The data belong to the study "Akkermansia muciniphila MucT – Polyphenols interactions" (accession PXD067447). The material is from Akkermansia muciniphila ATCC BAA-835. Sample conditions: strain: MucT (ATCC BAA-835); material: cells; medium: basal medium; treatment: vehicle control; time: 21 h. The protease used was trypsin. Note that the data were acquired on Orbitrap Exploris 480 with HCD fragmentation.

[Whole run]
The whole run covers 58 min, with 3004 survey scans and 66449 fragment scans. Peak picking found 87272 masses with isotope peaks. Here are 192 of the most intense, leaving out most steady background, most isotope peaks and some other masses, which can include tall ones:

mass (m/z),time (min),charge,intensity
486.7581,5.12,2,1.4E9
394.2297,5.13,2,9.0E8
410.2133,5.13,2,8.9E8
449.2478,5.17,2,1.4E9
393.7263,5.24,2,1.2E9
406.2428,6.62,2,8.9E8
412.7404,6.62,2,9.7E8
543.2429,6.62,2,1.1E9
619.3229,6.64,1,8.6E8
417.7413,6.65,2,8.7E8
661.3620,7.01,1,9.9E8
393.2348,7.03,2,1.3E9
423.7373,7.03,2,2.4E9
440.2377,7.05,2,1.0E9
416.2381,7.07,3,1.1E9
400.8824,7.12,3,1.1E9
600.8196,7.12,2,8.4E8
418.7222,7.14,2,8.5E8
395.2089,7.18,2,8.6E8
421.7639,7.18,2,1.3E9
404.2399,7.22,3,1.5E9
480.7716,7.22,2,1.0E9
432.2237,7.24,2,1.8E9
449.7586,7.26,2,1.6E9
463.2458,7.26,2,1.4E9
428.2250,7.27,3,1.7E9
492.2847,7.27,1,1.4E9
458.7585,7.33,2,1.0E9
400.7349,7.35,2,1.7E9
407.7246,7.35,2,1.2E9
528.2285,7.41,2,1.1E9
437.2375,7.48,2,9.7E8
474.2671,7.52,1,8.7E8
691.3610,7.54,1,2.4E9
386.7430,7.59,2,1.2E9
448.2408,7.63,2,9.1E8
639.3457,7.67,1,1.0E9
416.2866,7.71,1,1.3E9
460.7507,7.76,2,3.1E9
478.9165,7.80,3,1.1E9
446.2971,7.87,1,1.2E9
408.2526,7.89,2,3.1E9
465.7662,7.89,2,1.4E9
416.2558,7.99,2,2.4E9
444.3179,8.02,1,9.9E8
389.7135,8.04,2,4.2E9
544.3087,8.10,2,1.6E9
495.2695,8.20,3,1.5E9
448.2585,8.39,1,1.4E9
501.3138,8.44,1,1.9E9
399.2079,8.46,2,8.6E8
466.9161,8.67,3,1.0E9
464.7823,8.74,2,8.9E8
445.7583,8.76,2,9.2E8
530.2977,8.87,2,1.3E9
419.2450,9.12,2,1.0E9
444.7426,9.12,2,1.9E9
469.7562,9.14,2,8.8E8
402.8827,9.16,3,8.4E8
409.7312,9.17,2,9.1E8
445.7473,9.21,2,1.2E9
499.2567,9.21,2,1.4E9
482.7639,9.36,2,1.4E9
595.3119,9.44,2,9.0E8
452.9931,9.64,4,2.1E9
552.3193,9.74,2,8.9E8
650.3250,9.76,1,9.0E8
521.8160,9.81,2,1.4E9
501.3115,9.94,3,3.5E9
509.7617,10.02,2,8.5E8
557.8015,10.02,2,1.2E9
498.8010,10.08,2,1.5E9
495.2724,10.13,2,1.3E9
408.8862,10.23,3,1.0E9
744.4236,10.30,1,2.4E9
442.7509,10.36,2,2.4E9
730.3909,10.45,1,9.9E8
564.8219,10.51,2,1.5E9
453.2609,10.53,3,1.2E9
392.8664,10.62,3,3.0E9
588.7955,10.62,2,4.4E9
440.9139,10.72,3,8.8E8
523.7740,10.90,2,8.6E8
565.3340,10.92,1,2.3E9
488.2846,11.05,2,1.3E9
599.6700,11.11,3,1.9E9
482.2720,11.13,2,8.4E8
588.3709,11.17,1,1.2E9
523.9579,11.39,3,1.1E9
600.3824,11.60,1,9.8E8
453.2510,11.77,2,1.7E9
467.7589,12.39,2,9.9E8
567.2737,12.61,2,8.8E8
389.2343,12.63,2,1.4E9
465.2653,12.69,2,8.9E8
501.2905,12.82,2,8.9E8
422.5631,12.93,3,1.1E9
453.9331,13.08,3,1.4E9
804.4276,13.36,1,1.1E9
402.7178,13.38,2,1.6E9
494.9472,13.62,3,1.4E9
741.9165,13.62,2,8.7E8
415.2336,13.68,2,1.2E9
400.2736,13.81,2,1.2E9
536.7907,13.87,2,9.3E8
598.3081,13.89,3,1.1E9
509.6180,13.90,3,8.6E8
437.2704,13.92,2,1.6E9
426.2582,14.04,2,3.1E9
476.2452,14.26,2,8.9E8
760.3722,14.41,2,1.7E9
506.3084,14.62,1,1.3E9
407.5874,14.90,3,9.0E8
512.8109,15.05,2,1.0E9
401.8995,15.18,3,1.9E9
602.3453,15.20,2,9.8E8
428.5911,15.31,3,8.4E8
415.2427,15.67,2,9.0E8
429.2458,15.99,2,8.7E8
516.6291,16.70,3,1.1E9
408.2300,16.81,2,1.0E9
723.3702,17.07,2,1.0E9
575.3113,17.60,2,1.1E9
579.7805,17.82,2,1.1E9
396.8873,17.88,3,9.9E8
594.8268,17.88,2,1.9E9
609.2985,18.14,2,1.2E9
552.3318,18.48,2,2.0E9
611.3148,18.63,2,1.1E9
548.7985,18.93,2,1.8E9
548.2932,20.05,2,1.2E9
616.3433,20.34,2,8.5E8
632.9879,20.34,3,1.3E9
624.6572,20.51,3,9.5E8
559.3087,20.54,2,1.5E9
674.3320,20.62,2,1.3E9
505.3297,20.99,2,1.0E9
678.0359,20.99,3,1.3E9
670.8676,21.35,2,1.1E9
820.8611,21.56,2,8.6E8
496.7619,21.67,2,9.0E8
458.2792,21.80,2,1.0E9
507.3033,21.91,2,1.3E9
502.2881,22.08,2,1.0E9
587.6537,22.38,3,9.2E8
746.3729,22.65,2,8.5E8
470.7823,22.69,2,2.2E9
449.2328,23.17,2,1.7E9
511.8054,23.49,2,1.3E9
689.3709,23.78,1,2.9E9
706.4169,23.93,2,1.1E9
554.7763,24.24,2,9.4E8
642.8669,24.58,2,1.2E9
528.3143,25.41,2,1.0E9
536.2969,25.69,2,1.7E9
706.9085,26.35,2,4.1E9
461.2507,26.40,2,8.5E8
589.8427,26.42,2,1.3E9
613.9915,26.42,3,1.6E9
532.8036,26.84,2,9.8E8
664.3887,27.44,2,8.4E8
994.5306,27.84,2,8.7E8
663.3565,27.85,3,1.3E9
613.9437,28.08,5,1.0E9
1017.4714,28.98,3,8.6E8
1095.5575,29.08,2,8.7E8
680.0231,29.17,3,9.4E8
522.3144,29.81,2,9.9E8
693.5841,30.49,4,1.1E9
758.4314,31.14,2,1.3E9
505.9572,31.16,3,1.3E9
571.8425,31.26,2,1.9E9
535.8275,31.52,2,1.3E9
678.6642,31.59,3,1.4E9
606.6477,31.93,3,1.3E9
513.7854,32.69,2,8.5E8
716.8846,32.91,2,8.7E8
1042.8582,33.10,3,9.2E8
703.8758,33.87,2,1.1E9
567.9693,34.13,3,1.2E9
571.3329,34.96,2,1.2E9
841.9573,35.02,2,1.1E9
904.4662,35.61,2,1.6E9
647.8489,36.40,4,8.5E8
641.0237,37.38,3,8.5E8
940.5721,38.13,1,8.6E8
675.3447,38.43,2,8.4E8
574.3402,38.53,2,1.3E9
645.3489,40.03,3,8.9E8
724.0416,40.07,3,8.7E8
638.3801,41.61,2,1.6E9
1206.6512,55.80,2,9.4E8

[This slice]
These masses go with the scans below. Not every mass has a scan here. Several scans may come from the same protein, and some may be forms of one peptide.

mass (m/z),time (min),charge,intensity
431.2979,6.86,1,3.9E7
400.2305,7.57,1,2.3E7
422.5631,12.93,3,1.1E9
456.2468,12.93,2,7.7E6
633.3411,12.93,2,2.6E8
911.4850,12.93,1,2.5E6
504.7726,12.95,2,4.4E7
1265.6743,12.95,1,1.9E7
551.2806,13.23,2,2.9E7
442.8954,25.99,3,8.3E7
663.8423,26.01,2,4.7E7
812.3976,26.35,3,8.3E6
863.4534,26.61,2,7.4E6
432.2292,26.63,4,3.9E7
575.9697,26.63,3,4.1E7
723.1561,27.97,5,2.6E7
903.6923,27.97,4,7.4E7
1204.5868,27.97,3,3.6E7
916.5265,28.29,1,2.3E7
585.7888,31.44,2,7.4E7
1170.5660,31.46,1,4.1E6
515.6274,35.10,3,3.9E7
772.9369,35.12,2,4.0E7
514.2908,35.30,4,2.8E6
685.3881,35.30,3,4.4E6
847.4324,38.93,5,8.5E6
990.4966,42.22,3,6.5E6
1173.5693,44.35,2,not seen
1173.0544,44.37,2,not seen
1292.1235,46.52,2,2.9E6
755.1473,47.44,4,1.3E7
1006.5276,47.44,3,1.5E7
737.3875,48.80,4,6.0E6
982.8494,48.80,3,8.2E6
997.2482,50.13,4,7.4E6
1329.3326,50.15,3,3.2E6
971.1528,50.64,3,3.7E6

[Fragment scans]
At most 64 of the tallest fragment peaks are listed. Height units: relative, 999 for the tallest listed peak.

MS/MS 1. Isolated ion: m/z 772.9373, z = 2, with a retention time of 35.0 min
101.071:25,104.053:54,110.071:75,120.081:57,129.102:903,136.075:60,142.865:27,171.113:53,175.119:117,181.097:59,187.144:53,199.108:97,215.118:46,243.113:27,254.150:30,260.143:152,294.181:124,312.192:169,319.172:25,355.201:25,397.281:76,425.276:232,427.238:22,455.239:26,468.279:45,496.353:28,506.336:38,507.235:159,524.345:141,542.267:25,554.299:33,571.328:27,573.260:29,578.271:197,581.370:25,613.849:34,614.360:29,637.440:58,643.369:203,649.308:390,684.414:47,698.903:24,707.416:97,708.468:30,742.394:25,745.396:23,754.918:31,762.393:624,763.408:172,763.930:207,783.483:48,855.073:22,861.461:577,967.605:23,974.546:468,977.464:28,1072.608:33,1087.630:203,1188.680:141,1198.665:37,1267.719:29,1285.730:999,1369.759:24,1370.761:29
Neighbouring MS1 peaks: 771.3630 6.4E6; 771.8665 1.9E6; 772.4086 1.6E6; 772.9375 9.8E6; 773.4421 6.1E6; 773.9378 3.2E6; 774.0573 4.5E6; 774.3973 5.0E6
Fragment matches: y13 at 1285.730, y8 at 762.393, y9 at 861.461, y10 at 974.546, y7 at 649.308, int. PTLL at 425.276, prec-H2O++ at 763.930, y13++ at 643.369, y11 at 1087.630, y6 at 578.271, int. PTL at 312.192, y5 at 507.235, b2 at 260.143, int. PTLLV at 524.345, y12 at 1188.680, int. PTL-H2O at 294.181, y1 at 175.119, int. PT at 199.108, y14++ at 707.416, int. LVLA at 397.281, int. PT-H2O at 181.097, imm M at 104.053, int. PT-CO at 171.113, b7 at 783.483, b6 at 684.414, b12++ at 613.849, b5-NH3 at 554.299, b14 at 1370.761, y13-H2O at 1267.719, b2-NH3 at 243.113, b5 at 571.328, y3 at 319.172, y14-NH3++ at 698.903, b9 at 967.605
Sequence: MKPTLLVLAAGMGSR [0.99]

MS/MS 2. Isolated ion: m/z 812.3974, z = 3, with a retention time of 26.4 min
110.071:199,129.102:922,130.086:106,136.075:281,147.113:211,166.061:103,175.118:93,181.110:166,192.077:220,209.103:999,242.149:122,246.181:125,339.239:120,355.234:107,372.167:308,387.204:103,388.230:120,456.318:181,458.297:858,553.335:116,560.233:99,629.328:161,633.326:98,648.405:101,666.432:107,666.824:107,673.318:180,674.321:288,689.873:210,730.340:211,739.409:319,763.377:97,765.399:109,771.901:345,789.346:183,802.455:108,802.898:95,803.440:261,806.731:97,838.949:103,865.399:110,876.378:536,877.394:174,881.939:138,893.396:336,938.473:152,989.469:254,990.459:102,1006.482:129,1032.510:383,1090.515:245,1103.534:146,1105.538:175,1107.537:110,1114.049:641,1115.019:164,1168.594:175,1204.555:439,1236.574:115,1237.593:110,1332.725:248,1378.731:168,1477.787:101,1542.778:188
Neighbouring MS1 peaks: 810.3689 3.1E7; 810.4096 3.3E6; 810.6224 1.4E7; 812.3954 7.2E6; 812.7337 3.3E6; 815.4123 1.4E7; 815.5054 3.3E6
Fragment matches: b2 at 209.103, y20++ at 1114.049, y8 at 876.378, y11 at 1204.555, y19++ at 1032.510, y14++ at 771.901, b8 at 893.396, b3 at 372.167, y6 at 674.321, imm Y at 136.075, y9 at 989.469, y10 at 1090.515, b7 at 730.340, imm H at 110.071, y14 at 1542.778, y7 at 789.346, b6 at 673.318, y20-NH3++ at 1105.538, a2 at 181.110, b17++ at 938.473, b10 at 1103.534, y16++ at 881.939, int. PLK at 339.239, y3 at 388.230, a8 at 865.399, y12++ at 666.824, b9 at 990.459, b5 at 560.233, prec-NH3+++ at 806.731, y14-NH3++ at 763.377, y1 at 175.118
Sequence: AHYGMIGYPLKNTLSDNGDVNR [0.99]

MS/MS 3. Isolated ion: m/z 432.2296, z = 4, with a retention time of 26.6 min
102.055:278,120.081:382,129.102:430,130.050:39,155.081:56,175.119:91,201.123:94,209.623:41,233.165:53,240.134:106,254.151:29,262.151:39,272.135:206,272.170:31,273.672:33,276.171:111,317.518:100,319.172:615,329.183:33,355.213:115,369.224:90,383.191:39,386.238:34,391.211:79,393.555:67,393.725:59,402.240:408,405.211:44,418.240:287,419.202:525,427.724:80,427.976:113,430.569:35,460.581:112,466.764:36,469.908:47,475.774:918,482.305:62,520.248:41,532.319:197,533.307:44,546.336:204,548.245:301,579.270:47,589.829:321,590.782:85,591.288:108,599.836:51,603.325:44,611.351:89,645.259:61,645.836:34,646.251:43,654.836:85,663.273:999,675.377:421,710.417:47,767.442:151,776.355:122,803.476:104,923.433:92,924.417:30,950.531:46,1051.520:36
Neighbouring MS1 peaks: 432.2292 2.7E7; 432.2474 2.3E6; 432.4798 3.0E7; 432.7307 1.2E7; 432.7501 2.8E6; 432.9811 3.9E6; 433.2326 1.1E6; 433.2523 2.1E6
Fragment matches: b5 at 663.273, y8++ at 475.774, y3 at 319.172, b3 at 419.202, y6 at 675.377, y7++ at 402.240, imm F at 120.081, y10++ at 589.829, b4 at 548.245, y4 at 418.240, imm E at 102.055, b2 at 272.135, y5 at 546.336, y9++ at 532.319, b6 at 776.355, y9+++ at 355.213, prec-NH3++++ at 427.976, int. FK at 276.171, b9++ isotope at 591.288, y7 at 803.476, y8+++ at 317.518, b7 at 923.433, y1 at 175.119, b9++ at 590.782, b10++ at 654.836, prec-H2O++++ at 427.724, a3 at 391.211, y10+++ at 393.555, b5-H2O at 645.259, y7-NH3++ at 393.725, b11+++ at 469.908, y8 at 950.531, int. FKEK at 533.307, int. FKE at 405.211, b5-NH3 at 646.251, y4++ at 209.623, a4 at 520.248, y2 at 262.151, y8-H2O++ at 466.764, b8 at 1051.520, int. KEK at 386.238, y5++ at 273.672, y6-H2O++ at 329.183
Sequence: RDFEDIFKEKVGSR [0.99]

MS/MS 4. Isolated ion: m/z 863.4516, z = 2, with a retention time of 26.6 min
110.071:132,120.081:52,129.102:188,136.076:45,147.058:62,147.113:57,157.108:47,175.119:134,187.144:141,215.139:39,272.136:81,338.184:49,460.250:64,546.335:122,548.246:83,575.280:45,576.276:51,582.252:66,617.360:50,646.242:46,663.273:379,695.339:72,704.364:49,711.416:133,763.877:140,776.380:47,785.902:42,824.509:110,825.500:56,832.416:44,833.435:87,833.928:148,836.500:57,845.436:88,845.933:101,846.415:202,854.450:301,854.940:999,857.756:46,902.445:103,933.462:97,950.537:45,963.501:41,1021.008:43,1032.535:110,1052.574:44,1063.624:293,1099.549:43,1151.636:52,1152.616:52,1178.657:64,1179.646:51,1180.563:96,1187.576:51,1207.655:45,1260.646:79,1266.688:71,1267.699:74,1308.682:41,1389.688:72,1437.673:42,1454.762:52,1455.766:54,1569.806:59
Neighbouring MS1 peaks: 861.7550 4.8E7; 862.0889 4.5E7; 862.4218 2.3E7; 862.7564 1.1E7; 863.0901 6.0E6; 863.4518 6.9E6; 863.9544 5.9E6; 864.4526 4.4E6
Same neutral mass as scan 3, at another charge and at about the same time. The peaks in common include that scan's b2, b4, b5, y1, y5 and y8.
Fragment matches: prec-NH3++ at 854.940, b5 at 663.273, prec-H2O++ at 854.450, y9 at 1063.624, y1 at 175.119, y5 at 546.335, b9 at 1180.563, b4 at 548.246, b2 at 272.136, y10 at 1178.657, y13 at 1569.806, y12 isotope at 1455.766, imm F at 120.081, y12 at 1454.762, b11++ at 704.364, y1-H2O at 157.108, b5-NH3 at 646.242, y8 at 950.537
Sequence: RDFEDIFKEKVGSR [0.99]

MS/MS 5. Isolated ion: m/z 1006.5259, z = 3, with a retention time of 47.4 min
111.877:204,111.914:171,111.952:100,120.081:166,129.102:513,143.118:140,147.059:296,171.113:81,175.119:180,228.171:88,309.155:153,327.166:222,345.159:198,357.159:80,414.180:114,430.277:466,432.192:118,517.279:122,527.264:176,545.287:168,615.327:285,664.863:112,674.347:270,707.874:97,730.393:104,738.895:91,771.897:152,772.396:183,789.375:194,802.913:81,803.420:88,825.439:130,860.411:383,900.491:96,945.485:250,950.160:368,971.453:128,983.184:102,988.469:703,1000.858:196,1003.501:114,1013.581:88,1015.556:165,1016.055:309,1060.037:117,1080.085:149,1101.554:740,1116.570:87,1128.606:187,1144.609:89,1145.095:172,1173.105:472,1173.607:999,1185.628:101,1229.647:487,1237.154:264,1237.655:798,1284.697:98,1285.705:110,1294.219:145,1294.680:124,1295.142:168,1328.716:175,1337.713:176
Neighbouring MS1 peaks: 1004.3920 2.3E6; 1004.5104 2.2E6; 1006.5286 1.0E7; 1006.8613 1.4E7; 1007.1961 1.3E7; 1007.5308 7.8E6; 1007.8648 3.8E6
Fragment matches: y22++ isotope at 1173.607, y10 at 1101.554, y9 at 988.469, y11 at 1229.647, y22++ at 1173.105, y4 at 430.277, y8 at 860.411, b19++ isotope at 1016.055, y11++ at 615.327, y6 at 674.347, y17++ at 945.485, b3 at 345.159, prec-NH3+++ at 1000.858, y7 at 789.375, b11 at 1128.606, b15++ isotope at 772.396, y1 at 175.119, b5-H2O at 527.264, y12 at 1328.716, imm F at 120.081, b19++ at 1015.556, b15++ at 771.897, a2 at 143.118, b4 at 432.192, b4-H2O at 414.180, y12++ at 664.863, b13 isotope at 1285.705, b7 at 730.393, b12 at 1185.628, b13 at 1284.697, b9 at 900.491, y14++ isotope at 803.420, b10 at 1013.581, int. VK at 228.171, y14++ at 802.913, b2 at 171.113
Sequence: GIC[Propionamide]SIKGGLLDGVEEFVKIQADEDGVVR [0.90]

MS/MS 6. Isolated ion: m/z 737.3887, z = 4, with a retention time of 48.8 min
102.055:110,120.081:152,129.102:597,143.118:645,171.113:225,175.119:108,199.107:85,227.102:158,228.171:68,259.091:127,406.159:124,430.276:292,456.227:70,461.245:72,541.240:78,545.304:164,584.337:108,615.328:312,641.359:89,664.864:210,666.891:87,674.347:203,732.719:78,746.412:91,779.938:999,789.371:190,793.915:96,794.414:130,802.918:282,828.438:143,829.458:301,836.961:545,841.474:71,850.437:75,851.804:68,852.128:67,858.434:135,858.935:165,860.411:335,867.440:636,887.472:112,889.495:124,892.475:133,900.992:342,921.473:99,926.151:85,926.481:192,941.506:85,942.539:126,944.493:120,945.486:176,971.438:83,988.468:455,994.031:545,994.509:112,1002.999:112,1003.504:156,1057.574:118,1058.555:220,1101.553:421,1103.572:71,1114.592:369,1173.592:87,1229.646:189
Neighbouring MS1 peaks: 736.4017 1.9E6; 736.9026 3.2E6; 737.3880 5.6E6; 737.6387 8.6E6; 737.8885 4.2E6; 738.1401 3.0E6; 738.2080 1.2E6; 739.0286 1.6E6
Compared with scan 5, the neutral mass is about 71.03 Da lighter. Recurring here: that scan's y8, y9, y10, y11, y11++, y12++, y14++ and y17++. Moved by the same mass: scan 5's b9 to 829.458, b10 to 942.539, b11 to 1057.574, b12 to 1114.592.
Fragment matches: a2 at 143.118, y15++ at 867.440, y9 at 988.468, y10 at 1101.553, b12 at 1114.592, y8 at 860.411, y11++ at 615.328, b9 at 829.458, y4 at 430.276, y14++ at 802.918, b2 at 171.113, y12++ at 664.864, y6 at 674.347, y26+++ isotope at 926.481, y7 at 789.371, y11 at 1229.646, y17++ at 945.486, y15-NH3++ at 858.935, y5 at 545.304, y18++ isotope at 1003.504, imm F at 120.081, y15-H2O++ at 858.434, y14-NH3++ at 794.414, int. EE at 259.091, b10 at 942.539, int. EEF at 406.159, b11 at 1057.574, y18++ at 1002.999, imm E at 102.055, y1 at 175.119, y14-H2O++ at 793.915, y26+++ at 926.151, y9-NH3 at 971.438, b17-H2O++ at 850.437, b5-H2O at 456.227, int. VK at 228.171
Sequence: GICSIKGGLLDGVEEFVKIQADEDGVVR [0.99]

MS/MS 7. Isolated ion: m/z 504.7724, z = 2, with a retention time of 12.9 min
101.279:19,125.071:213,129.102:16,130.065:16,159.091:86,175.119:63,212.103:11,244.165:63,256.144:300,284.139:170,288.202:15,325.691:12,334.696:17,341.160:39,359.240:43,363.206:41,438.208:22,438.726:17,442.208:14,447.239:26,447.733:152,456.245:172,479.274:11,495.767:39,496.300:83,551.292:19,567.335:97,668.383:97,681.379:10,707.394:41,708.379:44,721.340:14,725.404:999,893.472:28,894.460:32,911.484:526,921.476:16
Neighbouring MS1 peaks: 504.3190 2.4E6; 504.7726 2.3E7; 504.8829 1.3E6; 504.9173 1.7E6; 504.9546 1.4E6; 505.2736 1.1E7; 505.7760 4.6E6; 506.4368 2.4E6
Fragment matches: y7 at 725.404, y8 at 911.484, a2 at 256.144, y8++ at 456.245, b2 at 284.139, y8-NH3++ at 447.733, y5 at 567.335, y6 at 668.383, imm W at 159.091, y4 at 496.300, y1 at 175.119, y7-NH3 at 708.379, y3 at 359.240, y7++ at 363.206, y7-H2O at 707.394, b3 at 341.160, prec-H2O++ at 495.767, y8-NH3 at 894.460, y8-H2O at 893.472, y8-H2O++ at 447.239, y6++ at 334.696, y2 at 288.202, b7 at 721.340, b4 at 442.208, y6-H2O++ at 325.691, y4-NH3 at 479.274
Sequence: PWGTAHALR [0.99]

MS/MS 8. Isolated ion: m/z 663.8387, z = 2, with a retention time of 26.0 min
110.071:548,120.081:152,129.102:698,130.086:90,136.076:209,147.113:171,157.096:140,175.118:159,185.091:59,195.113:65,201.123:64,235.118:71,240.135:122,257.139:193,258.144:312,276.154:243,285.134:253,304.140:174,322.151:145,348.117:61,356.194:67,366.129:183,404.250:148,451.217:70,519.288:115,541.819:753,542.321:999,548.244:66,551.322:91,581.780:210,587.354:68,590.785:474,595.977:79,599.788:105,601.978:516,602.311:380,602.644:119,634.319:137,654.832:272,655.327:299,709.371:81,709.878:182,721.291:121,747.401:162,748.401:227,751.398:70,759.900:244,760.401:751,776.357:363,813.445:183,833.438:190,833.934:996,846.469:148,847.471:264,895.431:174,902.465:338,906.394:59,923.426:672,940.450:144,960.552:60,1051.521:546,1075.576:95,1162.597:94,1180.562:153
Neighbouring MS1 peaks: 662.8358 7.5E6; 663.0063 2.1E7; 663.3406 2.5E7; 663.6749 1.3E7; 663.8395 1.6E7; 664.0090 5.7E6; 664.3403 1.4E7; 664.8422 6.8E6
Compared with scan 4, this peptide measures about 399.23 Da lighter. Recurring here: scan 4's b4 and b9. Shifted by that mass: that scan's y5 to 147.113 (y1 here), y8 to 551.322 (y4 here).
Fragment matches: y1-H2O at 129.102, b7 at 923.426, b8 at 1051.521, b9++ at 590.785, b6 at 776.357, y2-H2O at 258.144, prec-NH3++ at 655.327, prec-H2O++ at 654.832, y2 at 276.154, b9-H2O++ at 581.780, a7 at 895.431, y1 at 147.113, b9 at 1180.562, imm F at 120.081, y3 at 404.250, y4 at 551.322, y1-NH3 at 130.086, b4 at 548.244, b7-NH3 at 906.394
Sequence: RDFEDIFKEK [0.99]
Likely co-fragmented peptide: YSDIVLDTGVSR/2 at m/z 662.84, with y1 at 175.118, b3 at 366.129, y5 at 519.288, y6 at 634.319, y7 at 747.401, y8 at 846.469

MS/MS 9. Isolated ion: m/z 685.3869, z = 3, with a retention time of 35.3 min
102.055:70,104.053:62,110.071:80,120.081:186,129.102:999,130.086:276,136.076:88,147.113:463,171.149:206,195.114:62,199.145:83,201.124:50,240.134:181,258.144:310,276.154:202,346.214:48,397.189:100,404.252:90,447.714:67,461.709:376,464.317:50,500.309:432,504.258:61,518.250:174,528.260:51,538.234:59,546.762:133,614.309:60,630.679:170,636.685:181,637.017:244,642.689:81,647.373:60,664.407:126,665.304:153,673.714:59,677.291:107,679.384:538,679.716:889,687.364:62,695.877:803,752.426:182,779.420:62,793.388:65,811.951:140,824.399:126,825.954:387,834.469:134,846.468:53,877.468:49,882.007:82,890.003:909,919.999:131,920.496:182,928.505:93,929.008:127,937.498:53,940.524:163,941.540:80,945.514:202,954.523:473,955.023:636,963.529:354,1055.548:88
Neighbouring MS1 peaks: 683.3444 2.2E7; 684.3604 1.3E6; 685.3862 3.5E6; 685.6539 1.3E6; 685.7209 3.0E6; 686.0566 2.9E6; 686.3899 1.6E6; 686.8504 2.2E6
Relative to scan 8, this peptide measures about 727.48 Da heavier. Recurring here: scan 8's y1, y2 and y3. Shifted by that mass, divided by the ion's charge: scan 8's b9++ to 954.523 (b15++ here).
Fragment matches: y1-H2O at 129.102, b14++ at 890.003, prec-NH3+++ at 679.716, b11++ at 695.877, b15++ isotope at 955.023, prec-H2O+++ at 679.384, b15++ at 954.523, y1 at 147.113, b8++ at 500.309, b13++ at 825.954, y2-H2O at 258.144, y1-NH3 at 130.086, a2 at 171.149, y2 at 276.154, b15-H2O++ at 945.514, imm F at 120.081, y14-NH3++ isotope at 920.496, b12++ at 752.426, y14-NH3++ at 919.999, y14++ isotope at 929.008, y5 at 664.407, y14++ at 928.505, y3 at 404.252, y8 at 1055.548, b2 at 199.145, imm E at 102.055, y6 at 779.420, b11-NH3++ at 687.364, y5-NH3 at 647.373, y13-NH3++ at 846.468, b3 at 346.214
Sequence: VVFIIRRDFEDIFKEK [0.99]

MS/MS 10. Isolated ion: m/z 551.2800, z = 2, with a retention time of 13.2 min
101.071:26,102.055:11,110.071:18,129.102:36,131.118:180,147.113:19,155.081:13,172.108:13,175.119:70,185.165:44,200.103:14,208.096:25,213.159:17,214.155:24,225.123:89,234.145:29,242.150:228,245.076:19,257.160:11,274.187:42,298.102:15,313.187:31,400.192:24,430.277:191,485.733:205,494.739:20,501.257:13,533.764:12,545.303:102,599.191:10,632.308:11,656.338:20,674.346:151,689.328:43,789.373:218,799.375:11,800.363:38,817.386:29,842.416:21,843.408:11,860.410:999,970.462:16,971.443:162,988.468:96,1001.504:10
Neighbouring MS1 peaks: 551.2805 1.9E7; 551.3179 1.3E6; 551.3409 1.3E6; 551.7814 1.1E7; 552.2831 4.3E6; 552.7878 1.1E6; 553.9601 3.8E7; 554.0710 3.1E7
Compared with scan 6, this peptide measures about 1844.98 Da lighter. The peaks in common include that scan's y1, y4, y5, y6, y7, y8 and y9.
Fragment matches: y8 at 860.410, b2 at 242.150, y7 at 789.373, y9-H2O++ at 485.733, y4 at 430.277, y9-NH3 at 971.443, y6 at 674.346, y5 at 545.303, y9 at 988.468, b2-NH3 at 225.123, y1 at 175.119, y2 at 274.187, b3 at 313.187, imm Q at 101.071, a2 at 214.155, y9++ at 494.739, y6-H2O at 656.338, int. DE at 245.076, y9-H2O at 970.462, int. QA at 200.103, int. QA-CO at 172.108, imm E at 102.055, y2-NH3 at 257.160
Sequence: IQADEDGVVR [0.99]

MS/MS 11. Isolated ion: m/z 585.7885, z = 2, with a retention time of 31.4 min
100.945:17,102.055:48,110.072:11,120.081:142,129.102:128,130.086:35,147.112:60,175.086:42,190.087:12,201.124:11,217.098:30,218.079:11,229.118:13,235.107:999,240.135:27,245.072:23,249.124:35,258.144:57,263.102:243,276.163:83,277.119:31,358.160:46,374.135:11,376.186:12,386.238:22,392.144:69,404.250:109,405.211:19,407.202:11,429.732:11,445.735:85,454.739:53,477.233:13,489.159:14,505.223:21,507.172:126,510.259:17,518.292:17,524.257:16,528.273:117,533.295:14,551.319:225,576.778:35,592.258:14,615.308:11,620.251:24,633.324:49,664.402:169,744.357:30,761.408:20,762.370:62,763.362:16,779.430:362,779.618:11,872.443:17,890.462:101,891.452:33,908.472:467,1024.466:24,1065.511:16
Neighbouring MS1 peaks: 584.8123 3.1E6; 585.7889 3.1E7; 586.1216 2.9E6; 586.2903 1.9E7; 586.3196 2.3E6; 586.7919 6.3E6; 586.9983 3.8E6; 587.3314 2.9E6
Compared with scan 8, this peptide measures about 156.10 Da lighter. Shared peaks include scan 8's y1, y3 and y4. Moved by the same mass: scan 8's b4 to 392.144 (b3 here), b6 to 620.251 (b5 here), b9 to 1024.466 (b8 here).
Fragment matches: a2 at 235.107, y7 at 908.472, y6 at 779.430, b2 at 263.102, y4 at 551.319, y5 at 664.402, imm F at 120.081, y1-H2O at 129.102, b4 at 507.172, y8++ at 528.273, y3 at 404.250, y7-H2O at 890.462, y7-H2O++ at 445.735, y4++ at 276.163, b3 at 392.144, y1 at 147.112, y2-H2O at 258.144, y7++ at 454.739, imm E at 102.055, int. EDI at 358.160, int. FE-CO at 249.124, prec-H2O++ at 576.778, y1-NH3 at 130.086, y7-NH3 at 891.452, int. FE at 277.119, b8 at 1024.466, b5 at 620.251, y3-H2O at 386.238, int. FKE at 405.211, a5 at 592.258, b4-H2O at 489.159, int. DI at 229.118, int. DIF at 376.186, int. DI-CO at 201.124, b3-H2O at 374.135
Sequence: DFEDIFKEK [0.99]

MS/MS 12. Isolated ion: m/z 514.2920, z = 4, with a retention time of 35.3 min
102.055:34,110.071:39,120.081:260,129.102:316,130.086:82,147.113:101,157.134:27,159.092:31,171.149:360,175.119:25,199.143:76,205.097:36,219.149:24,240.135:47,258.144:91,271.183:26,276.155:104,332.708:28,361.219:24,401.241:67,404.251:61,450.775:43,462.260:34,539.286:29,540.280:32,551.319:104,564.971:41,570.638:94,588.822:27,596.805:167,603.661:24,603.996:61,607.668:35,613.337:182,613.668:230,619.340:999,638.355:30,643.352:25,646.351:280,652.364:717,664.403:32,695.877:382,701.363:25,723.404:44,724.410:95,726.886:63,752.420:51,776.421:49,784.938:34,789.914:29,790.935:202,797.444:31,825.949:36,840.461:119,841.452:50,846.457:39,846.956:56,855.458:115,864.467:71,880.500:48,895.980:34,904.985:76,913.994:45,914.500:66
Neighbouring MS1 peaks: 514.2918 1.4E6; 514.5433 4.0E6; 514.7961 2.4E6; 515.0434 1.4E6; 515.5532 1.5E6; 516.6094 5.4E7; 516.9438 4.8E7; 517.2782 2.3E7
Same neutral mass as scan 9, at another charge and at about the same time. The peaks in common include that scan's b2, b11++, b12++, b13++, y1, y2, y3 and y5.
Fragment matches: y14+++ at 619.340, y15+++ at 652.364, b11++ at 695.877, a2 at 171.149, y1-H2O at 129.102, imm F at 120.081, y4 at 551.319, y2 at 276.155, y1 at 147.113, y2-H2O at 258.144, y1-NH3 at 130.086, b2 at 199.143, y3 at 404.251, y13-NH3++ isotope at 846.956, b12++ at 752.420, y13-NH3++ at 846.457, b13++ at 825.949, imm E at 102.055, y5 at 664.403, y12-NH3++ at 789.914, y5++ at 332.708
Sequence: VVFIIRRDFEDIFKEK [0.99]

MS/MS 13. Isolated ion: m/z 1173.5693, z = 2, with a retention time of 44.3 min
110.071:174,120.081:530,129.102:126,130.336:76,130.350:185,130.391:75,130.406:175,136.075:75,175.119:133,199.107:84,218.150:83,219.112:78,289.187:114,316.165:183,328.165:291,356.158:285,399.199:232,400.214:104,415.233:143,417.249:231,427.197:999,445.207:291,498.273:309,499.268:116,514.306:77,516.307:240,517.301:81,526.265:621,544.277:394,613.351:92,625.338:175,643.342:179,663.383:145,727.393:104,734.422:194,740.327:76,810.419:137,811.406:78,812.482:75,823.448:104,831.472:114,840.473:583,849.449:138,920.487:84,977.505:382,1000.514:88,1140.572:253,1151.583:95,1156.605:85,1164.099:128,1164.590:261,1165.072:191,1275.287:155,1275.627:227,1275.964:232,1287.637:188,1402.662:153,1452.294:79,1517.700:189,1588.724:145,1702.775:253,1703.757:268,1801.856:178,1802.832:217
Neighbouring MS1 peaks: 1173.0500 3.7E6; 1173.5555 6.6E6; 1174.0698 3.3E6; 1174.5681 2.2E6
Fragment matches: b4-H2O at 427.197, b5-H2O at 526.265, imm F at 120.081, b5 at 544.277, y10 at 977.505, b4 at 445.207, b3-H2O at 356.158, y11 at 1140.572, y16 at 1702.775, y5 at 516.307, y4 at 417.249, y7 at 734.422, y14 at 1517.700, y12 at 1287.637, int. PFA at 316.165, b6 at 643.342, y17 at 1801.856, b6-H2O at 625.338, y13 at 1402.662, y6 at 663.383, y15 at 1588.724, int. PFAV at 415.233, y8 at 849.449, b8-H2O at 810.419, y1-H2O at 129.102, y3 at 289.187, y4-NH3 at 400.214, y9 at 920.487, a2 at 199.107, y2 at 218.150, b8-NH3 at 811.406, int. FA at 219.112, int. PFAVV at 514.306, imm Y at 136.075
Sequence: EPFAVVNADDFYGADAFVQAAK via the M+1 peak [0.90]

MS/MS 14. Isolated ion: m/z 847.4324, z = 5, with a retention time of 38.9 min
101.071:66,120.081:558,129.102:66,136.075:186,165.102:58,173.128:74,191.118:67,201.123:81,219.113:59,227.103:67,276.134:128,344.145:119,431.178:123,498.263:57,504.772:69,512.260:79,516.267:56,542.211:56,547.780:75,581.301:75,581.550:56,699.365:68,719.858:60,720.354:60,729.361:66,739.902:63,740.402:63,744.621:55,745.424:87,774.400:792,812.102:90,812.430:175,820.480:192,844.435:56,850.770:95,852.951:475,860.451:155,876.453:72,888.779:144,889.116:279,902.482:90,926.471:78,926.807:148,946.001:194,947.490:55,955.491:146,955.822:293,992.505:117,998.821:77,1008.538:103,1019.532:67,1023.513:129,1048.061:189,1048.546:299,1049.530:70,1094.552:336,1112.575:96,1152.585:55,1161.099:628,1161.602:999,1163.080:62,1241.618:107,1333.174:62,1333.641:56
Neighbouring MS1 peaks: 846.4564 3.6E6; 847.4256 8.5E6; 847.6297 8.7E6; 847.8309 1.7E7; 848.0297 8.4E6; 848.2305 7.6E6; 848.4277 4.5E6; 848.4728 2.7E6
Fragment matches: y21++ isotope at 1161.602, y21+++ at 774.400, y21++ at 1161.099, imm F at 120.081, y15++ at 852.951, b10 at 1094.552, y26+++ isotope at 955.822, y24+++ isotope at 889.116, y17++ at 946.001, imm Y at 136.075, b8 at 860.451, y25+++ isotope at 926.807, y26+++ at 955.491, y24+++ at 888.779, b9 at 1023.513, b3 at 276.134, int. SLDD at 431.178, int. EVD at 344.145, b11 at 1241.618, y9 at 1008.538, y20++ at 1112.575, y16++ at 902.482, b7 at 745.424, int. SL at 201.123, b9++ at 512.260, y25+++ at 926.471, b10++ at 547.780, int. SL-CO at 173.128, y9++ at 504.772, y18++ at 1019.532, int. PE at 227.103, a2 at 191.118, imm Q at 101.071, y13++ isotope at 740.402, y13++ at 739.902, b13-NH3++ at 720.354, b13-H2O++ at 719.858, b2 at 219.113, y15-NH3++ at 844.435, y21-NH3++ at 1152.585
Sequence: FAGKIEVDYAFQSLDDLPEGFSVPEGREKPWGTAHALR [0.90]

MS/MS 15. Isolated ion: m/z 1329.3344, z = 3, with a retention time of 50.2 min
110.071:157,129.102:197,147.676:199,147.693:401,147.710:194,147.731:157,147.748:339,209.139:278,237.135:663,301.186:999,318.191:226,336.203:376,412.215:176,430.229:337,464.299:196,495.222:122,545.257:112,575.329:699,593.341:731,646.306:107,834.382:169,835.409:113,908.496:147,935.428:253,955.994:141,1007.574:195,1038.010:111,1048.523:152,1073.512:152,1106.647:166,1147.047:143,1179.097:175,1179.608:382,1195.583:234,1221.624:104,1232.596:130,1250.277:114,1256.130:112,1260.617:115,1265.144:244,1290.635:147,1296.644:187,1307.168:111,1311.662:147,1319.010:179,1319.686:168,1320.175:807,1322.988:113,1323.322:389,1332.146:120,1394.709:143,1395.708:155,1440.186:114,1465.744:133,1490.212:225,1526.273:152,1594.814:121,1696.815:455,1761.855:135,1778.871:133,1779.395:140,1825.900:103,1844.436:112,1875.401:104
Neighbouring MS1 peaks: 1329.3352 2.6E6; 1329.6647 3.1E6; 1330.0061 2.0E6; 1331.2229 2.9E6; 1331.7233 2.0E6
Fragment matches: y3 at 301.186, b5 at 593.341, b5-H2O at 575.329, b2 at 237.135, y32++ at 1696.815, prec-NH3+++ at 1323.322, b3 at 336.203, y4 at 430.229, a2 at 209.139, y9 at 935.428, y11 at 1195.583, b3-H2O at 318.191, y1-H2O at 129.102, b4 at 464.299, b9 at 1007.574, y4-H2O at 412.215, y8 at 834.382, b10 at 1106.647, imm H at 110.071, b26++ at 1395.708, b20++ at 1073.512, y10 at 1048.523, b8 at 908.496, y13 at 1394.709, b21++ at 1147.047, y18++ at 955.994, y14 at 1465.744, y23++ at 1232.596, b23++ at 1260.617, y27++ at 1440.186, y35+++ at 1250.277, prec-H2O+++ at 1322.988, y5 at 545.257, b19++ at 1038.010, y6 at 646.306
Sequence: HVVKEPFAVVNADDFYGADAFVQAAKFLTSTTDEPGK via the M+1 peak [0.99]

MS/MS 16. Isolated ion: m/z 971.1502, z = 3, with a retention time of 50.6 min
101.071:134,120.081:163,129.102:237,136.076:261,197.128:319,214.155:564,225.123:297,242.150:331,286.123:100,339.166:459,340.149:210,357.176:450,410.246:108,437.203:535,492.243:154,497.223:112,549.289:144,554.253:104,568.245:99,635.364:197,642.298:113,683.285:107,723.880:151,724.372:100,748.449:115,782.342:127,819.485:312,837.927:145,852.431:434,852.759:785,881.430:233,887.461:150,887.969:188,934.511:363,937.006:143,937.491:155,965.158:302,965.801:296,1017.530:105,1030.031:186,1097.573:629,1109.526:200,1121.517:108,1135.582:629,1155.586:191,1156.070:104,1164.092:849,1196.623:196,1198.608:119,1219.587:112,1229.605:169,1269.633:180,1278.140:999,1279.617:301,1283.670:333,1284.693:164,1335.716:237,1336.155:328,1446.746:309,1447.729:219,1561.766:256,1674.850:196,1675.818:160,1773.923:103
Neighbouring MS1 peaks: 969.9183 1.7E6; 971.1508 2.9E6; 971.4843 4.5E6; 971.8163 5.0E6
Fragment matches: y24++ at 1278.140, y22++ at 1164.092, y24+++ isotope at 852.759, y10 at 1097.573, y21++ at 1135.582, a2 at 214.155, b4-NH3 at 437.203, b3-H2O at 339.166, b3 at 357.176, y24+++ at 852.431, y9 at 934.511, y12 at 1283.670, b2 at 242.150, y8 at 819.485, y13 at 1446.746, prec-H2O+++ at 965.158, b2-NH3 at 225.123, imm Y at 136.076, y14 at 1561.766, y1-H2O at 129.102, b3-NH3 at 340.149, y6 at 635.364, y15 at 1674.850, y22-NH3++ at 1155.586, y16++ isotope at 887.969, y19++ at 1030.031, y24-NH3++ at 1269.633, y23++ at 1229.605, imm F at 120.081, y13++ at 723.880, y16++ at 887.461, y15++ at 837.927, y10++ at 549.289, y17++ at 937.006, a1 at 101.071, y7 at 748.449, b6 at 642.298, b12-H2O at 1219.587, y8++ at 410.246, y16 at 1773.923, int. PMG at 286.123, b5-NH3 at 568.245
Sequence: QLDPMGPNGEVVLDYSVYDAIRAGFGK [0.99]

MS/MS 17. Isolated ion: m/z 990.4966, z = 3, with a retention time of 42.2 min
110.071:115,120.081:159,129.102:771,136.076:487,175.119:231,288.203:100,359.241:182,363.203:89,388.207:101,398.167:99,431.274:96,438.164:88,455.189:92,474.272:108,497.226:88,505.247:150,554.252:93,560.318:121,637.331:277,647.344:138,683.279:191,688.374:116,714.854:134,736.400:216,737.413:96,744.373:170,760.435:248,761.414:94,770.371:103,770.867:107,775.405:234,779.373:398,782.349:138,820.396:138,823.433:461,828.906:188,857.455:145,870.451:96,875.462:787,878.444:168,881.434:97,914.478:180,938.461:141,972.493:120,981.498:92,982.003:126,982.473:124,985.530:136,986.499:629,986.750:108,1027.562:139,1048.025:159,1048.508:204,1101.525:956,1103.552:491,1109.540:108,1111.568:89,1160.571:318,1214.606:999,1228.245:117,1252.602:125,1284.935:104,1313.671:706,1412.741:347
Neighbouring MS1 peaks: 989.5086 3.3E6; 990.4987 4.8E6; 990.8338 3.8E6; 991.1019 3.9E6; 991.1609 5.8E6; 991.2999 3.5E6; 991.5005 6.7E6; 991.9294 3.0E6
Fragment matches: y10 at 1214.606, y9 at 1101.525, b8 at 875.462, y11 at 1313.671, y8 at 986.499, b10 at 1103.552, imm Y at 136.076, y7 at 823.433, b15++ at 779.373, y12 at 1412.741, b11 at 1160.571, y5 at 637.331, b7 at 760.435, y1 at 175.119, y6 at 736.400, b16++ at 828.906, y3 at 359.241, b17++ at 878.444, y19++ at 1048.025, b8-H2O at 857.455, b16-NH3++ at 820.396, b14++ at 714.854, y4 at 474.272, b15-NH3++ at 770.867, b15-H2O++ at 770.371, y2 at 288.203, int. PNGE at 398.167
Sequence: YGGLKQLDPMGPNGEVVLDYSVYDAIR [0.99]

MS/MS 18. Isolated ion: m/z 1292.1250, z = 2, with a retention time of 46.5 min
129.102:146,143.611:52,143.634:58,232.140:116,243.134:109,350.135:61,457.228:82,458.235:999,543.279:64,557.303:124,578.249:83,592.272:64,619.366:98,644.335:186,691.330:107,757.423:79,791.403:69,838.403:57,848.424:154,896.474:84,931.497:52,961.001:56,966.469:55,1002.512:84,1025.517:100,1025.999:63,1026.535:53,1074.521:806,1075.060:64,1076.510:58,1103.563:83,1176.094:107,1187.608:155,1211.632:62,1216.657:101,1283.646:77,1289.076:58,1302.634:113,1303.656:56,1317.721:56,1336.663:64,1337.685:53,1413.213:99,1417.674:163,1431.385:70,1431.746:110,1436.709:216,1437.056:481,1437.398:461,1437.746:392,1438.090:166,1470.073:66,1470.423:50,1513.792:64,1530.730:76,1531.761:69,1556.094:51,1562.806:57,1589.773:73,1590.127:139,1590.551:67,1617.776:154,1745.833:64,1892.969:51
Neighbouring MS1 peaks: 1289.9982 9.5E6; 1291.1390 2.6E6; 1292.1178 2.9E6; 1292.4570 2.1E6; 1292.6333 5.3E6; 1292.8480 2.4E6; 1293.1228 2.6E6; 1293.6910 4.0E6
Fragment matches: y4 at 458.235, y10 at 1074.521, y6 at 644.335, y13 at 1417.674, y11 at 1187.608, y15 at 1617.776, y8 at 848.424, y5 at 557.303, y2 at 232.140, y12 at 1302.634, b2 at 243.134, b6 at 691.330, b4 at 457.228, y14 at 1530.730, y7 at 791.403, y16 at 1745.833, int. DYA at 350.135, b7 at 838.403
Sequence: IEVDYAFQSLDDLPEGFSVPEGR [0.90]

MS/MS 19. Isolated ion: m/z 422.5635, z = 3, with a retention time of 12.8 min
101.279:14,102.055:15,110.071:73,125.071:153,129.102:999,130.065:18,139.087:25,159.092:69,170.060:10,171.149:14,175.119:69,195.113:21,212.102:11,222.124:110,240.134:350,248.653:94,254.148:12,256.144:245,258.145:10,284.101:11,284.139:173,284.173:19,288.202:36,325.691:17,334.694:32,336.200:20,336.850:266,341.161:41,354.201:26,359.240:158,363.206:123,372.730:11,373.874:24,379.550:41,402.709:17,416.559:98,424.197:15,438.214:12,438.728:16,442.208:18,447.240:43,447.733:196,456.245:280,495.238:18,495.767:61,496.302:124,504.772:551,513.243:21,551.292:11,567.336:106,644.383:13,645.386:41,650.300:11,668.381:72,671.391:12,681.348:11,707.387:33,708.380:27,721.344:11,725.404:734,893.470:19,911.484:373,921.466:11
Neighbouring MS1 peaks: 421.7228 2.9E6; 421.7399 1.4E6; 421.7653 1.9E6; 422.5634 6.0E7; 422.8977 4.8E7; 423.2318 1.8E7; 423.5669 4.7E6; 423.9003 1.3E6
Compared with scan 7, this peptide measures about 257.14 Da heavier. The peaks in common include that scan's y4, y5, y6, y6++, y7, y7++, y8 and y8++.
Fragment matches: y7 at 725.404, y9++ at 504.772, y8 at 911.484, b2-H2O at 240.134, y8++ at 456.245, y9+++ at 336.850, int. PW-CO at 256.144, y8-NH3++ at 447.733, int. PW at 284.139, y3 at 359.240, y4 at 496.302, y7++ at 363.206, y5 at 567.336, prec-H2O+++ at 416.559, y4++ at 248.653, imm H at 110.071, y6 at 668.381, y1 at 175.119, imm W at 159.092, y9-H2O++ at 495.767, y8-H2O++ at 447.240, int. PWG at 341.161, y10+++ at 379.550, y2 at 288.202, y6++ at 334.694, y7-NH3 at 708.380, y7-H2O++ at 354.201, int. PWGTA at 513.243, y8-H2O at 893.470, y5++ at 284.173, int. PWGT at 442.208, y6-H2O++ at 325.691, a1 at 102.055, int. PWGTAH at 650.300, b2 at 258.145
Sequence: EKPWGTAHALR [0.99]

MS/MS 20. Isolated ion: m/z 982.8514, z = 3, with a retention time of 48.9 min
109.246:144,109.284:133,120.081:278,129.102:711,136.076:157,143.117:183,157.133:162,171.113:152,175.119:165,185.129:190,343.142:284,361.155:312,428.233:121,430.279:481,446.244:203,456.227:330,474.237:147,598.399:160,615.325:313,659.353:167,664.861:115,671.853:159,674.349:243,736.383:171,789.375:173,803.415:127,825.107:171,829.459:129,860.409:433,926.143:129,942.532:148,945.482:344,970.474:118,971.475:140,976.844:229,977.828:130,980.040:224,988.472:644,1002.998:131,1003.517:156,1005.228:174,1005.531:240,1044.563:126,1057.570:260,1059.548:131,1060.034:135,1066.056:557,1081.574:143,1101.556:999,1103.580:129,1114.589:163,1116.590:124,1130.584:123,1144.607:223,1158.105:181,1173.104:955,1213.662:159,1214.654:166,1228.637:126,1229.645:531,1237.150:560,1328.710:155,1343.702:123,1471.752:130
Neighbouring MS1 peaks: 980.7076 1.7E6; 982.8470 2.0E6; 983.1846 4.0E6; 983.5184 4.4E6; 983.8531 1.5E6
The same neutral mass as scan 6, at another charge and at about the same time. The peaks in common include scan 6's y9, y10, y11, y11++, y12++, y17++, y18++ and y26+++.
Fragment matches: y10 at 1101.556, y22++ at 1173.104, y9 at 988.472, y23++ at 1237.150, y11 at 1229.645, y4 at 430.279, y8 at 860.409, y17++ at 945.482, b5-H2O at 456.227, y11++ at 615.325, b4 at 361.155, b4-H2O at 343.142, imm F at 120.081, b11 at 1057.570, y6 at 674.349, prec-H2O+++ at 976.844, b19++ at 980.040, y21++ at 1144.607, a5 at 446.244, a2 at 143.117, y7 at 789.375, b15++ at 736.383, b7 at 659.353, y1 at 175.119, b12 at 1114.589, b13 at 1213.662, b14++ at 671.853, y12 at 1328.710, b2 at 171.113, b10 at 942.532, b5 at 474.237, y9-H2O isotope at 971.475, y19++ at 1059.548, y18++ at 1002.998, b15 at 1471.752, b9 at 829.459, y26+++ at 926.143, y23-NH3++ at 1228.637, y9-H2O at 970.474, y12++ at 664.861
Sequence: GICSIKGGLLDGVEEFVKIQADEDGVVR [0.99]

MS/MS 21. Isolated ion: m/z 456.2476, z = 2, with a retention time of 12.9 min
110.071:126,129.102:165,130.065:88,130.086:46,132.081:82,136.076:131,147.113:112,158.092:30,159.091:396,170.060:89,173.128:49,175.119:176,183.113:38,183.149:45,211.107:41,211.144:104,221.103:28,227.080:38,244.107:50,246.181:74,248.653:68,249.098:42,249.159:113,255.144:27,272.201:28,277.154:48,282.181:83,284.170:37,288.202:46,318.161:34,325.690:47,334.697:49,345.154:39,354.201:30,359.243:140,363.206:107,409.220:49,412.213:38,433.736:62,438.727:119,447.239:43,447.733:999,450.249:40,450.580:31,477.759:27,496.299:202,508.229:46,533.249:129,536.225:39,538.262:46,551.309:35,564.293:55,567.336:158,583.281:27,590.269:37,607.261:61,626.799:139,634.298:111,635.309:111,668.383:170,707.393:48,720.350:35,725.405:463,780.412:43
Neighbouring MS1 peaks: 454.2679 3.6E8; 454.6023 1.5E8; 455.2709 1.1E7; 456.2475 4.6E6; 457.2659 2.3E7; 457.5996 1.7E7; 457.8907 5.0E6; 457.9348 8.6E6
Against scan 7, this peptide measures about 97.05 Da lighter. The two peak together, so the shorter may have broken off the longer in the ion source. Shared peaks include scan 7's y2, y3, y4, y5, y6, y6++, y7 and y7++. Moved by the same mass: that scan's b3 to 244.107 (b2 here), b4 to 345.154 (b3 here).
Fragment matches: prec-NH3++ at 447.733, y7 at 725.405, imm W at 159.091, y4 at 496.299, y1 at 175.119, y6 at 668.383, y5 at 567.336, y3 at 359.243, imm H at 110.071, y7++ at 363.206, y4++ at 248.653, b2 at 244.107, y6++ at 334.697, y7-H2O at 707.393, y6-H2O++ at 325.690, y2 at 288.202, prec-H2O++ at 447.239, b3 at 345.154, y5++ at 284.170, y7-H2O++ at 354.201, y1-NH3 at 158.092
Sequence: WGTAHALR [0.99]

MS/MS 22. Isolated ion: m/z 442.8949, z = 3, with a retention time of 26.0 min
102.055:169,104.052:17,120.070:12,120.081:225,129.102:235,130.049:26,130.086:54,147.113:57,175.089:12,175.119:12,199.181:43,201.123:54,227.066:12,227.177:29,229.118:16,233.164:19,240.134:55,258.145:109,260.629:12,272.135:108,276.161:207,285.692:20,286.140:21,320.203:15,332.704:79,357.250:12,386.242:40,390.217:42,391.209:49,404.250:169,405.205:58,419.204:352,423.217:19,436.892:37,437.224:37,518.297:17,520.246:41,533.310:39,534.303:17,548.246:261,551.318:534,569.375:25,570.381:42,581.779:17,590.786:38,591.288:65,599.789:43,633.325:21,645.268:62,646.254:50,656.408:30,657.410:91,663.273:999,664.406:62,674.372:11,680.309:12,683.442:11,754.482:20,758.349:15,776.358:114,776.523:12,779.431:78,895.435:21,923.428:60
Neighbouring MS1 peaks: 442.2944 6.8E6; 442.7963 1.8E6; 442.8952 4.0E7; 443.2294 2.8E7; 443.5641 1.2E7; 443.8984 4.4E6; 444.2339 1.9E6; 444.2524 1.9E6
The same neutral mass as scan 8, in a different charge state and at about the same time. The peaks in common include scan 8's b4, b6, b7, b9++, y1, y3 and y4.
Fragment matches: b5 at 663.273, y4 at 551.318, b3 at 419.204, b4 at 548.246, y1-H2O at 129.102, imm F at 120.081, y3 at 404.250, imm E at 102.055, b6 at 776.358, y2-H2O at 258.145, b2 at 272.135, y5++ at 332.704, y6 at 779.431, b5-H2O at 645.268, y5 at 664.406, b7 at 923.428, y1 at 147.113, int. DI-CO at 201.123, y1-NH3 at 130.086, a3 at 391.209, y6++ at 390.217, y3-H2O at 386.242, y4-H2O at 533.310, b9++ at 590.786, prec-NH3+++ at 437.224, prec-H2O+++ at 436.892, a7 at 895.435, b9-H2O++ at 581.779, int. IFKE at 518.297, int. DI at 229.118, b6-H2O at 758.349
Sequence: RDFEDIFKEK [0.99]

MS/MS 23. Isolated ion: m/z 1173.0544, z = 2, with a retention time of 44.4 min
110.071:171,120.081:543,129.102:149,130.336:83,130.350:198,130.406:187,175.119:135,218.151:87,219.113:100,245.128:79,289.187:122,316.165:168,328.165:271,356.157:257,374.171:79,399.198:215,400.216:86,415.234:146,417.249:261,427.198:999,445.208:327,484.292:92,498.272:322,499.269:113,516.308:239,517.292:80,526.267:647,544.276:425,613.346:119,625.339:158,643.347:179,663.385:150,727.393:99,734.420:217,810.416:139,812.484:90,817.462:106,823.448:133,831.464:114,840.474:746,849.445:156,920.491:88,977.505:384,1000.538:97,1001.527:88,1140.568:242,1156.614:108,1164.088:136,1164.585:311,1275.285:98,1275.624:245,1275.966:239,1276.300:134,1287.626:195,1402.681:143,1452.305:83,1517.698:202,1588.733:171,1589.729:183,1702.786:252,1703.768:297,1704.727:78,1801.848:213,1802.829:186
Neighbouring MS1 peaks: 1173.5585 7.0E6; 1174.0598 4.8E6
Fragment matches: b4-H2O at 427.198, b5-H2O at 526.267, imm F at 120.081, b5 at 544.276, y10 at 977.505, b4 at 445.208, y4 at 417.249, b3-H2O at 356.157, y16 at 1702.786, y11 at 1140.568, y5 at 516.308, y7 at 734.420, y17 at 1801.848, y14 at 1517.698, y12 at 1287.626, y15 isotope at 1589.729, b6 at 643.347, y15 at 1588.733, int. PFA at 316.165, b6-H2O at 625.339, y8 at 849.445, y6 at 663.385, y1-H2O at 129.102, int. PFAV at 415.234, y13 at 1402.681, b8-H2O at 810.416, y3 at 289.187, int. FA at 219.113, y9 at 920.491, y2 at 218.151, y4-NH3 at 400.216, b3 at 374.171, int. PF at 245.128
Sequence: EPFAVVNADDFYGADAFVQAAK [0.99]

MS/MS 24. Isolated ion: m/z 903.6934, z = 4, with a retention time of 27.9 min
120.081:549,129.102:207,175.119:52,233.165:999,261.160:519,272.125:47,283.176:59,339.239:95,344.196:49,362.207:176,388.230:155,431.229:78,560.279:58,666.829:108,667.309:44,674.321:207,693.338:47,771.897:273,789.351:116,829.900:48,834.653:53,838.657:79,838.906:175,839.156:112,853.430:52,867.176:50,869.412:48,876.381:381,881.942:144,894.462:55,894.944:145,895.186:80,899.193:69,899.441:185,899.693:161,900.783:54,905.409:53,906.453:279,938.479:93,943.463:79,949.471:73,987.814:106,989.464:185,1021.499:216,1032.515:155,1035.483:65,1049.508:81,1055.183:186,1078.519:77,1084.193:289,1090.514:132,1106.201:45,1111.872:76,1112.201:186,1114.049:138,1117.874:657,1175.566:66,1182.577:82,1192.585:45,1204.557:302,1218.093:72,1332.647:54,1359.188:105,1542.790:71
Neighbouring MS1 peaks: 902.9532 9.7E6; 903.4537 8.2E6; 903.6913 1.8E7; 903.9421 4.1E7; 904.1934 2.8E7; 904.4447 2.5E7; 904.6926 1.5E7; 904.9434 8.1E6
Relative to scan 2, the neutral mass is about 1176.57 Da heavier. Shared peaks include scan 2's y10, y11, y12++, y14, y14++, y16++, y19++ and y20++.
Fragment matches: a2 at 233.165, y31+++ at 1117.874, imm F at 120.081, b2 at 261.160, y8 at 876.381, y11 at 1204.557, y30+++ at 1084.193, y25+++ at 906.453, y14++ at 771.897, y28+++ at 1021.499, y6 at 674.321, y29+++ at 1055.183, prec-NH3++++ at 899.441, y9 at 989.464, b3 at 362.207, y31++++ isotope at 838.906, prec-NH3++++ isotope at 899.693, y3 at 388.230, y19++ at 1032.515, y16++ at 881.942, y20++ at 1114.049, y10 at 1090.514, y7 at 789.351, y31++++ 2nd isotope at 839.156, y12++ at 666.829, y27+++ at 987.814, y25++ at 1359.188, int. PLK at 339.239, y17++ at 938.479, y21++ at 1182.577, y31++++ at 838.657, b4-H2O at 431.229, y26+++ at 949.471, y22++ at 1218.093, y14 at 1542.790, prec-H2O++++ at 899.193, b19++ at 1035.483, int. PGK at 283.176, y5 at 560.279, y12 at 1332.647, y15++ at 853.430, y1 at 175.119, b3-H2O at 344.196, b13++ at 693.338, int. GDV at 272.125
Sequence: FLTSTTDEPGKAHYGMIGYPLKNTLSDNGDVNR [0.99]

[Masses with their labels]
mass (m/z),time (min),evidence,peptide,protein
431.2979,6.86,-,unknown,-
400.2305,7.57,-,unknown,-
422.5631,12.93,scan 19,EKPWGTAHALR,Nucleotidyltransferase (A0A2N8IJL4)
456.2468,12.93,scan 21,WGTAHALR,Nucleotidyltransferase (A0A2N8IJL4)
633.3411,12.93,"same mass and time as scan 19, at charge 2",EKPWGTAHALR,Nucleotidyltransferase (A0A2N8IJL4)
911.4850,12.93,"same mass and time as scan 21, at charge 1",WGTAHALR,Nucleotidyltransferase (A0A2N8IJL4)
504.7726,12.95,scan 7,PWGTAHALR,Nucleotidyltransferase (A0A2N8IJL4)
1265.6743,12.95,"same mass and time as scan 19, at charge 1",EKPWGTAHALR,Nucleotidyltransferase (A0A2N8IJL4)
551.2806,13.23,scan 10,IQADEDGVVR,Nucleotidyltransferase (A0A2N8IJL4)
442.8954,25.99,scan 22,RDFEDIFKEK,Nucleotidyltransferase (A0A2N8IJL4)
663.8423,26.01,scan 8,RDFEDIFKEK,Nucleotidyltransferase (A0A2N8IJL4)
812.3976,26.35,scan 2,AHYGMIGYPLKNTLSDNGDVNR,Nucleotidyltransferase (A0A2N8IJL4)
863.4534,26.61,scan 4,RDFEDIFKEKVGSR,Nucleotidyltransferase (A0A2N8IJL4)
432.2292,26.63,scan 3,RDFEDIFKEKVGSR,Nucleotidyltransferase (A0A2N8IJL4)
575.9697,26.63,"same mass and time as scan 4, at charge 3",RDFEDIFKEKVGSR,Nucleotidyltransferase (A0A2N8IJL4)
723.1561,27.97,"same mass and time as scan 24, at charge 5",FLTSTTDEPGKAHYGMIGYPLKNTLSDNGDVNR,Nucleotidyltransferase (A0A2N8IJL4)
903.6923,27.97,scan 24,FLTSTTDEPGKAHYGMIGYPLKNTLSDNGDVNR,Nucleotidyltransferase (A0A2N8IJL4)
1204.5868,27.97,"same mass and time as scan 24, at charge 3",FLTSTTDEPGKAHYGMIGYPLKNTLSDNGDVNR,Nucleotidyltransferase (A0A2N8IJL4)
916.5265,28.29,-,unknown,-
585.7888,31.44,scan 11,DFEDIFKEK,Nucleotidyltransferase (A0A2N8IJL4)
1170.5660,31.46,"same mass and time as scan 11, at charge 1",DFEDIFKEK,Nucleotidyltransferase (A0A2N8IJL4)
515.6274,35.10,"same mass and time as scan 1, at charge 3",MKPTLLVLAAGMGSR,Nucleotidyltransferase (A0A2N8IJL4)
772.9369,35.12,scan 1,MKPTLLVLAAGMGSR,Nucleotidyltransferase (A0A2N8IJL4)
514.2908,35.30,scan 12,VVFIIRRDFEDIFKEK,Nucleotidyltransferase (A0A2N8IJL4)
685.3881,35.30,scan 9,VVFIIRRDFEDIFKEK,Nucleotidyltransferase (A0A2N8IJL4)
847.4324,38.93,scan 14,FAGKIEVDYAFQSLDDLPEGFSVPEGREKPWGTAHALR,Nucleotidyltransferase (A0A2N8IJL4)
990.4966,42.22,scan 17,YGGLKQLDPMGPNGEVVLDYSVYDAIR,Nucleotidyltransferase (A0A2N8IJL4)
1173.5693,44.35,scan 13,EPFAVVNADDFYGADAFVQAAK via the M+1 peak,Nucleotidyltransferase (A0A2N8IJL4)
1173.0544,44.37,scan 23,EPFAVVNADDFYGADAFVQAAK,Nucleotidyltransferase (A0A2N8IJL4)
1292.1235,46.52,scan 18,IEVDYAFQSLDDLPEGFSVPEGR,Nucleotidyltransferase (A0A2N8IJL4)
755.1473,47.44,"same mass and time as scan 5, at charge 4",GIC[Propionamide]SIKGGLLDGVEEFVKIQADEDGVVR,Nucleotidyltransferase (A0A2N8IJL4)
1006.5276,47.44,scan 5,GIC[Propionamide]SIKGGLLDGVEEFVKIQADEDGVVR,Nucleotidyltransferase (A0A2N8IJL4)
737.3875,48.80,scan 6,GICSIKGGLLDGVEEFVKIQADEDGVVR,Nucleotidyltransferase (A0A2N8IJL4)
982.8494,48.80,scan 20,GICSIKGGLLDGVEEFVKIQADEDGVVR,Nucleotidyltransferase (A0A2N8IJL4)
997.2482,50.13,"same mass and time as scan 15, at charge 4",HVVKEPFAVVNADDFYGADAFVQAAKFLTSTTDEPGK via the M+1 peak,Nucleotidyltransferase (A0A2N8IJL4)
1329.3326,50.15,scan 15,HVVKEPFAVVNADDFYGADAFVQAAKFLTSTTDEPGK via the M+1 peak,Nucleotidyltransferase (A0A2N8IJL4)
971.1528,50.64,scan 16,QLDPMGPNGEVVLDYSVYDAIRAGFGK,Nucleotidyltransferase (A0A2N8IJL4)

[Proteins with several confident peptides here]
- Scans 1, 2, 3, 4, 5, 6, 7, 8, 9, 10, 11, 12, 13, 14, 15, 16, 17, 18, 19, 20, 21, 22, 23 and 24: 18 peptides of Nucleotidyltransferase (CXU09_07540, A0A2N8IJL4). These scans cover residues 1-105 and 109-195 of its 302 residues.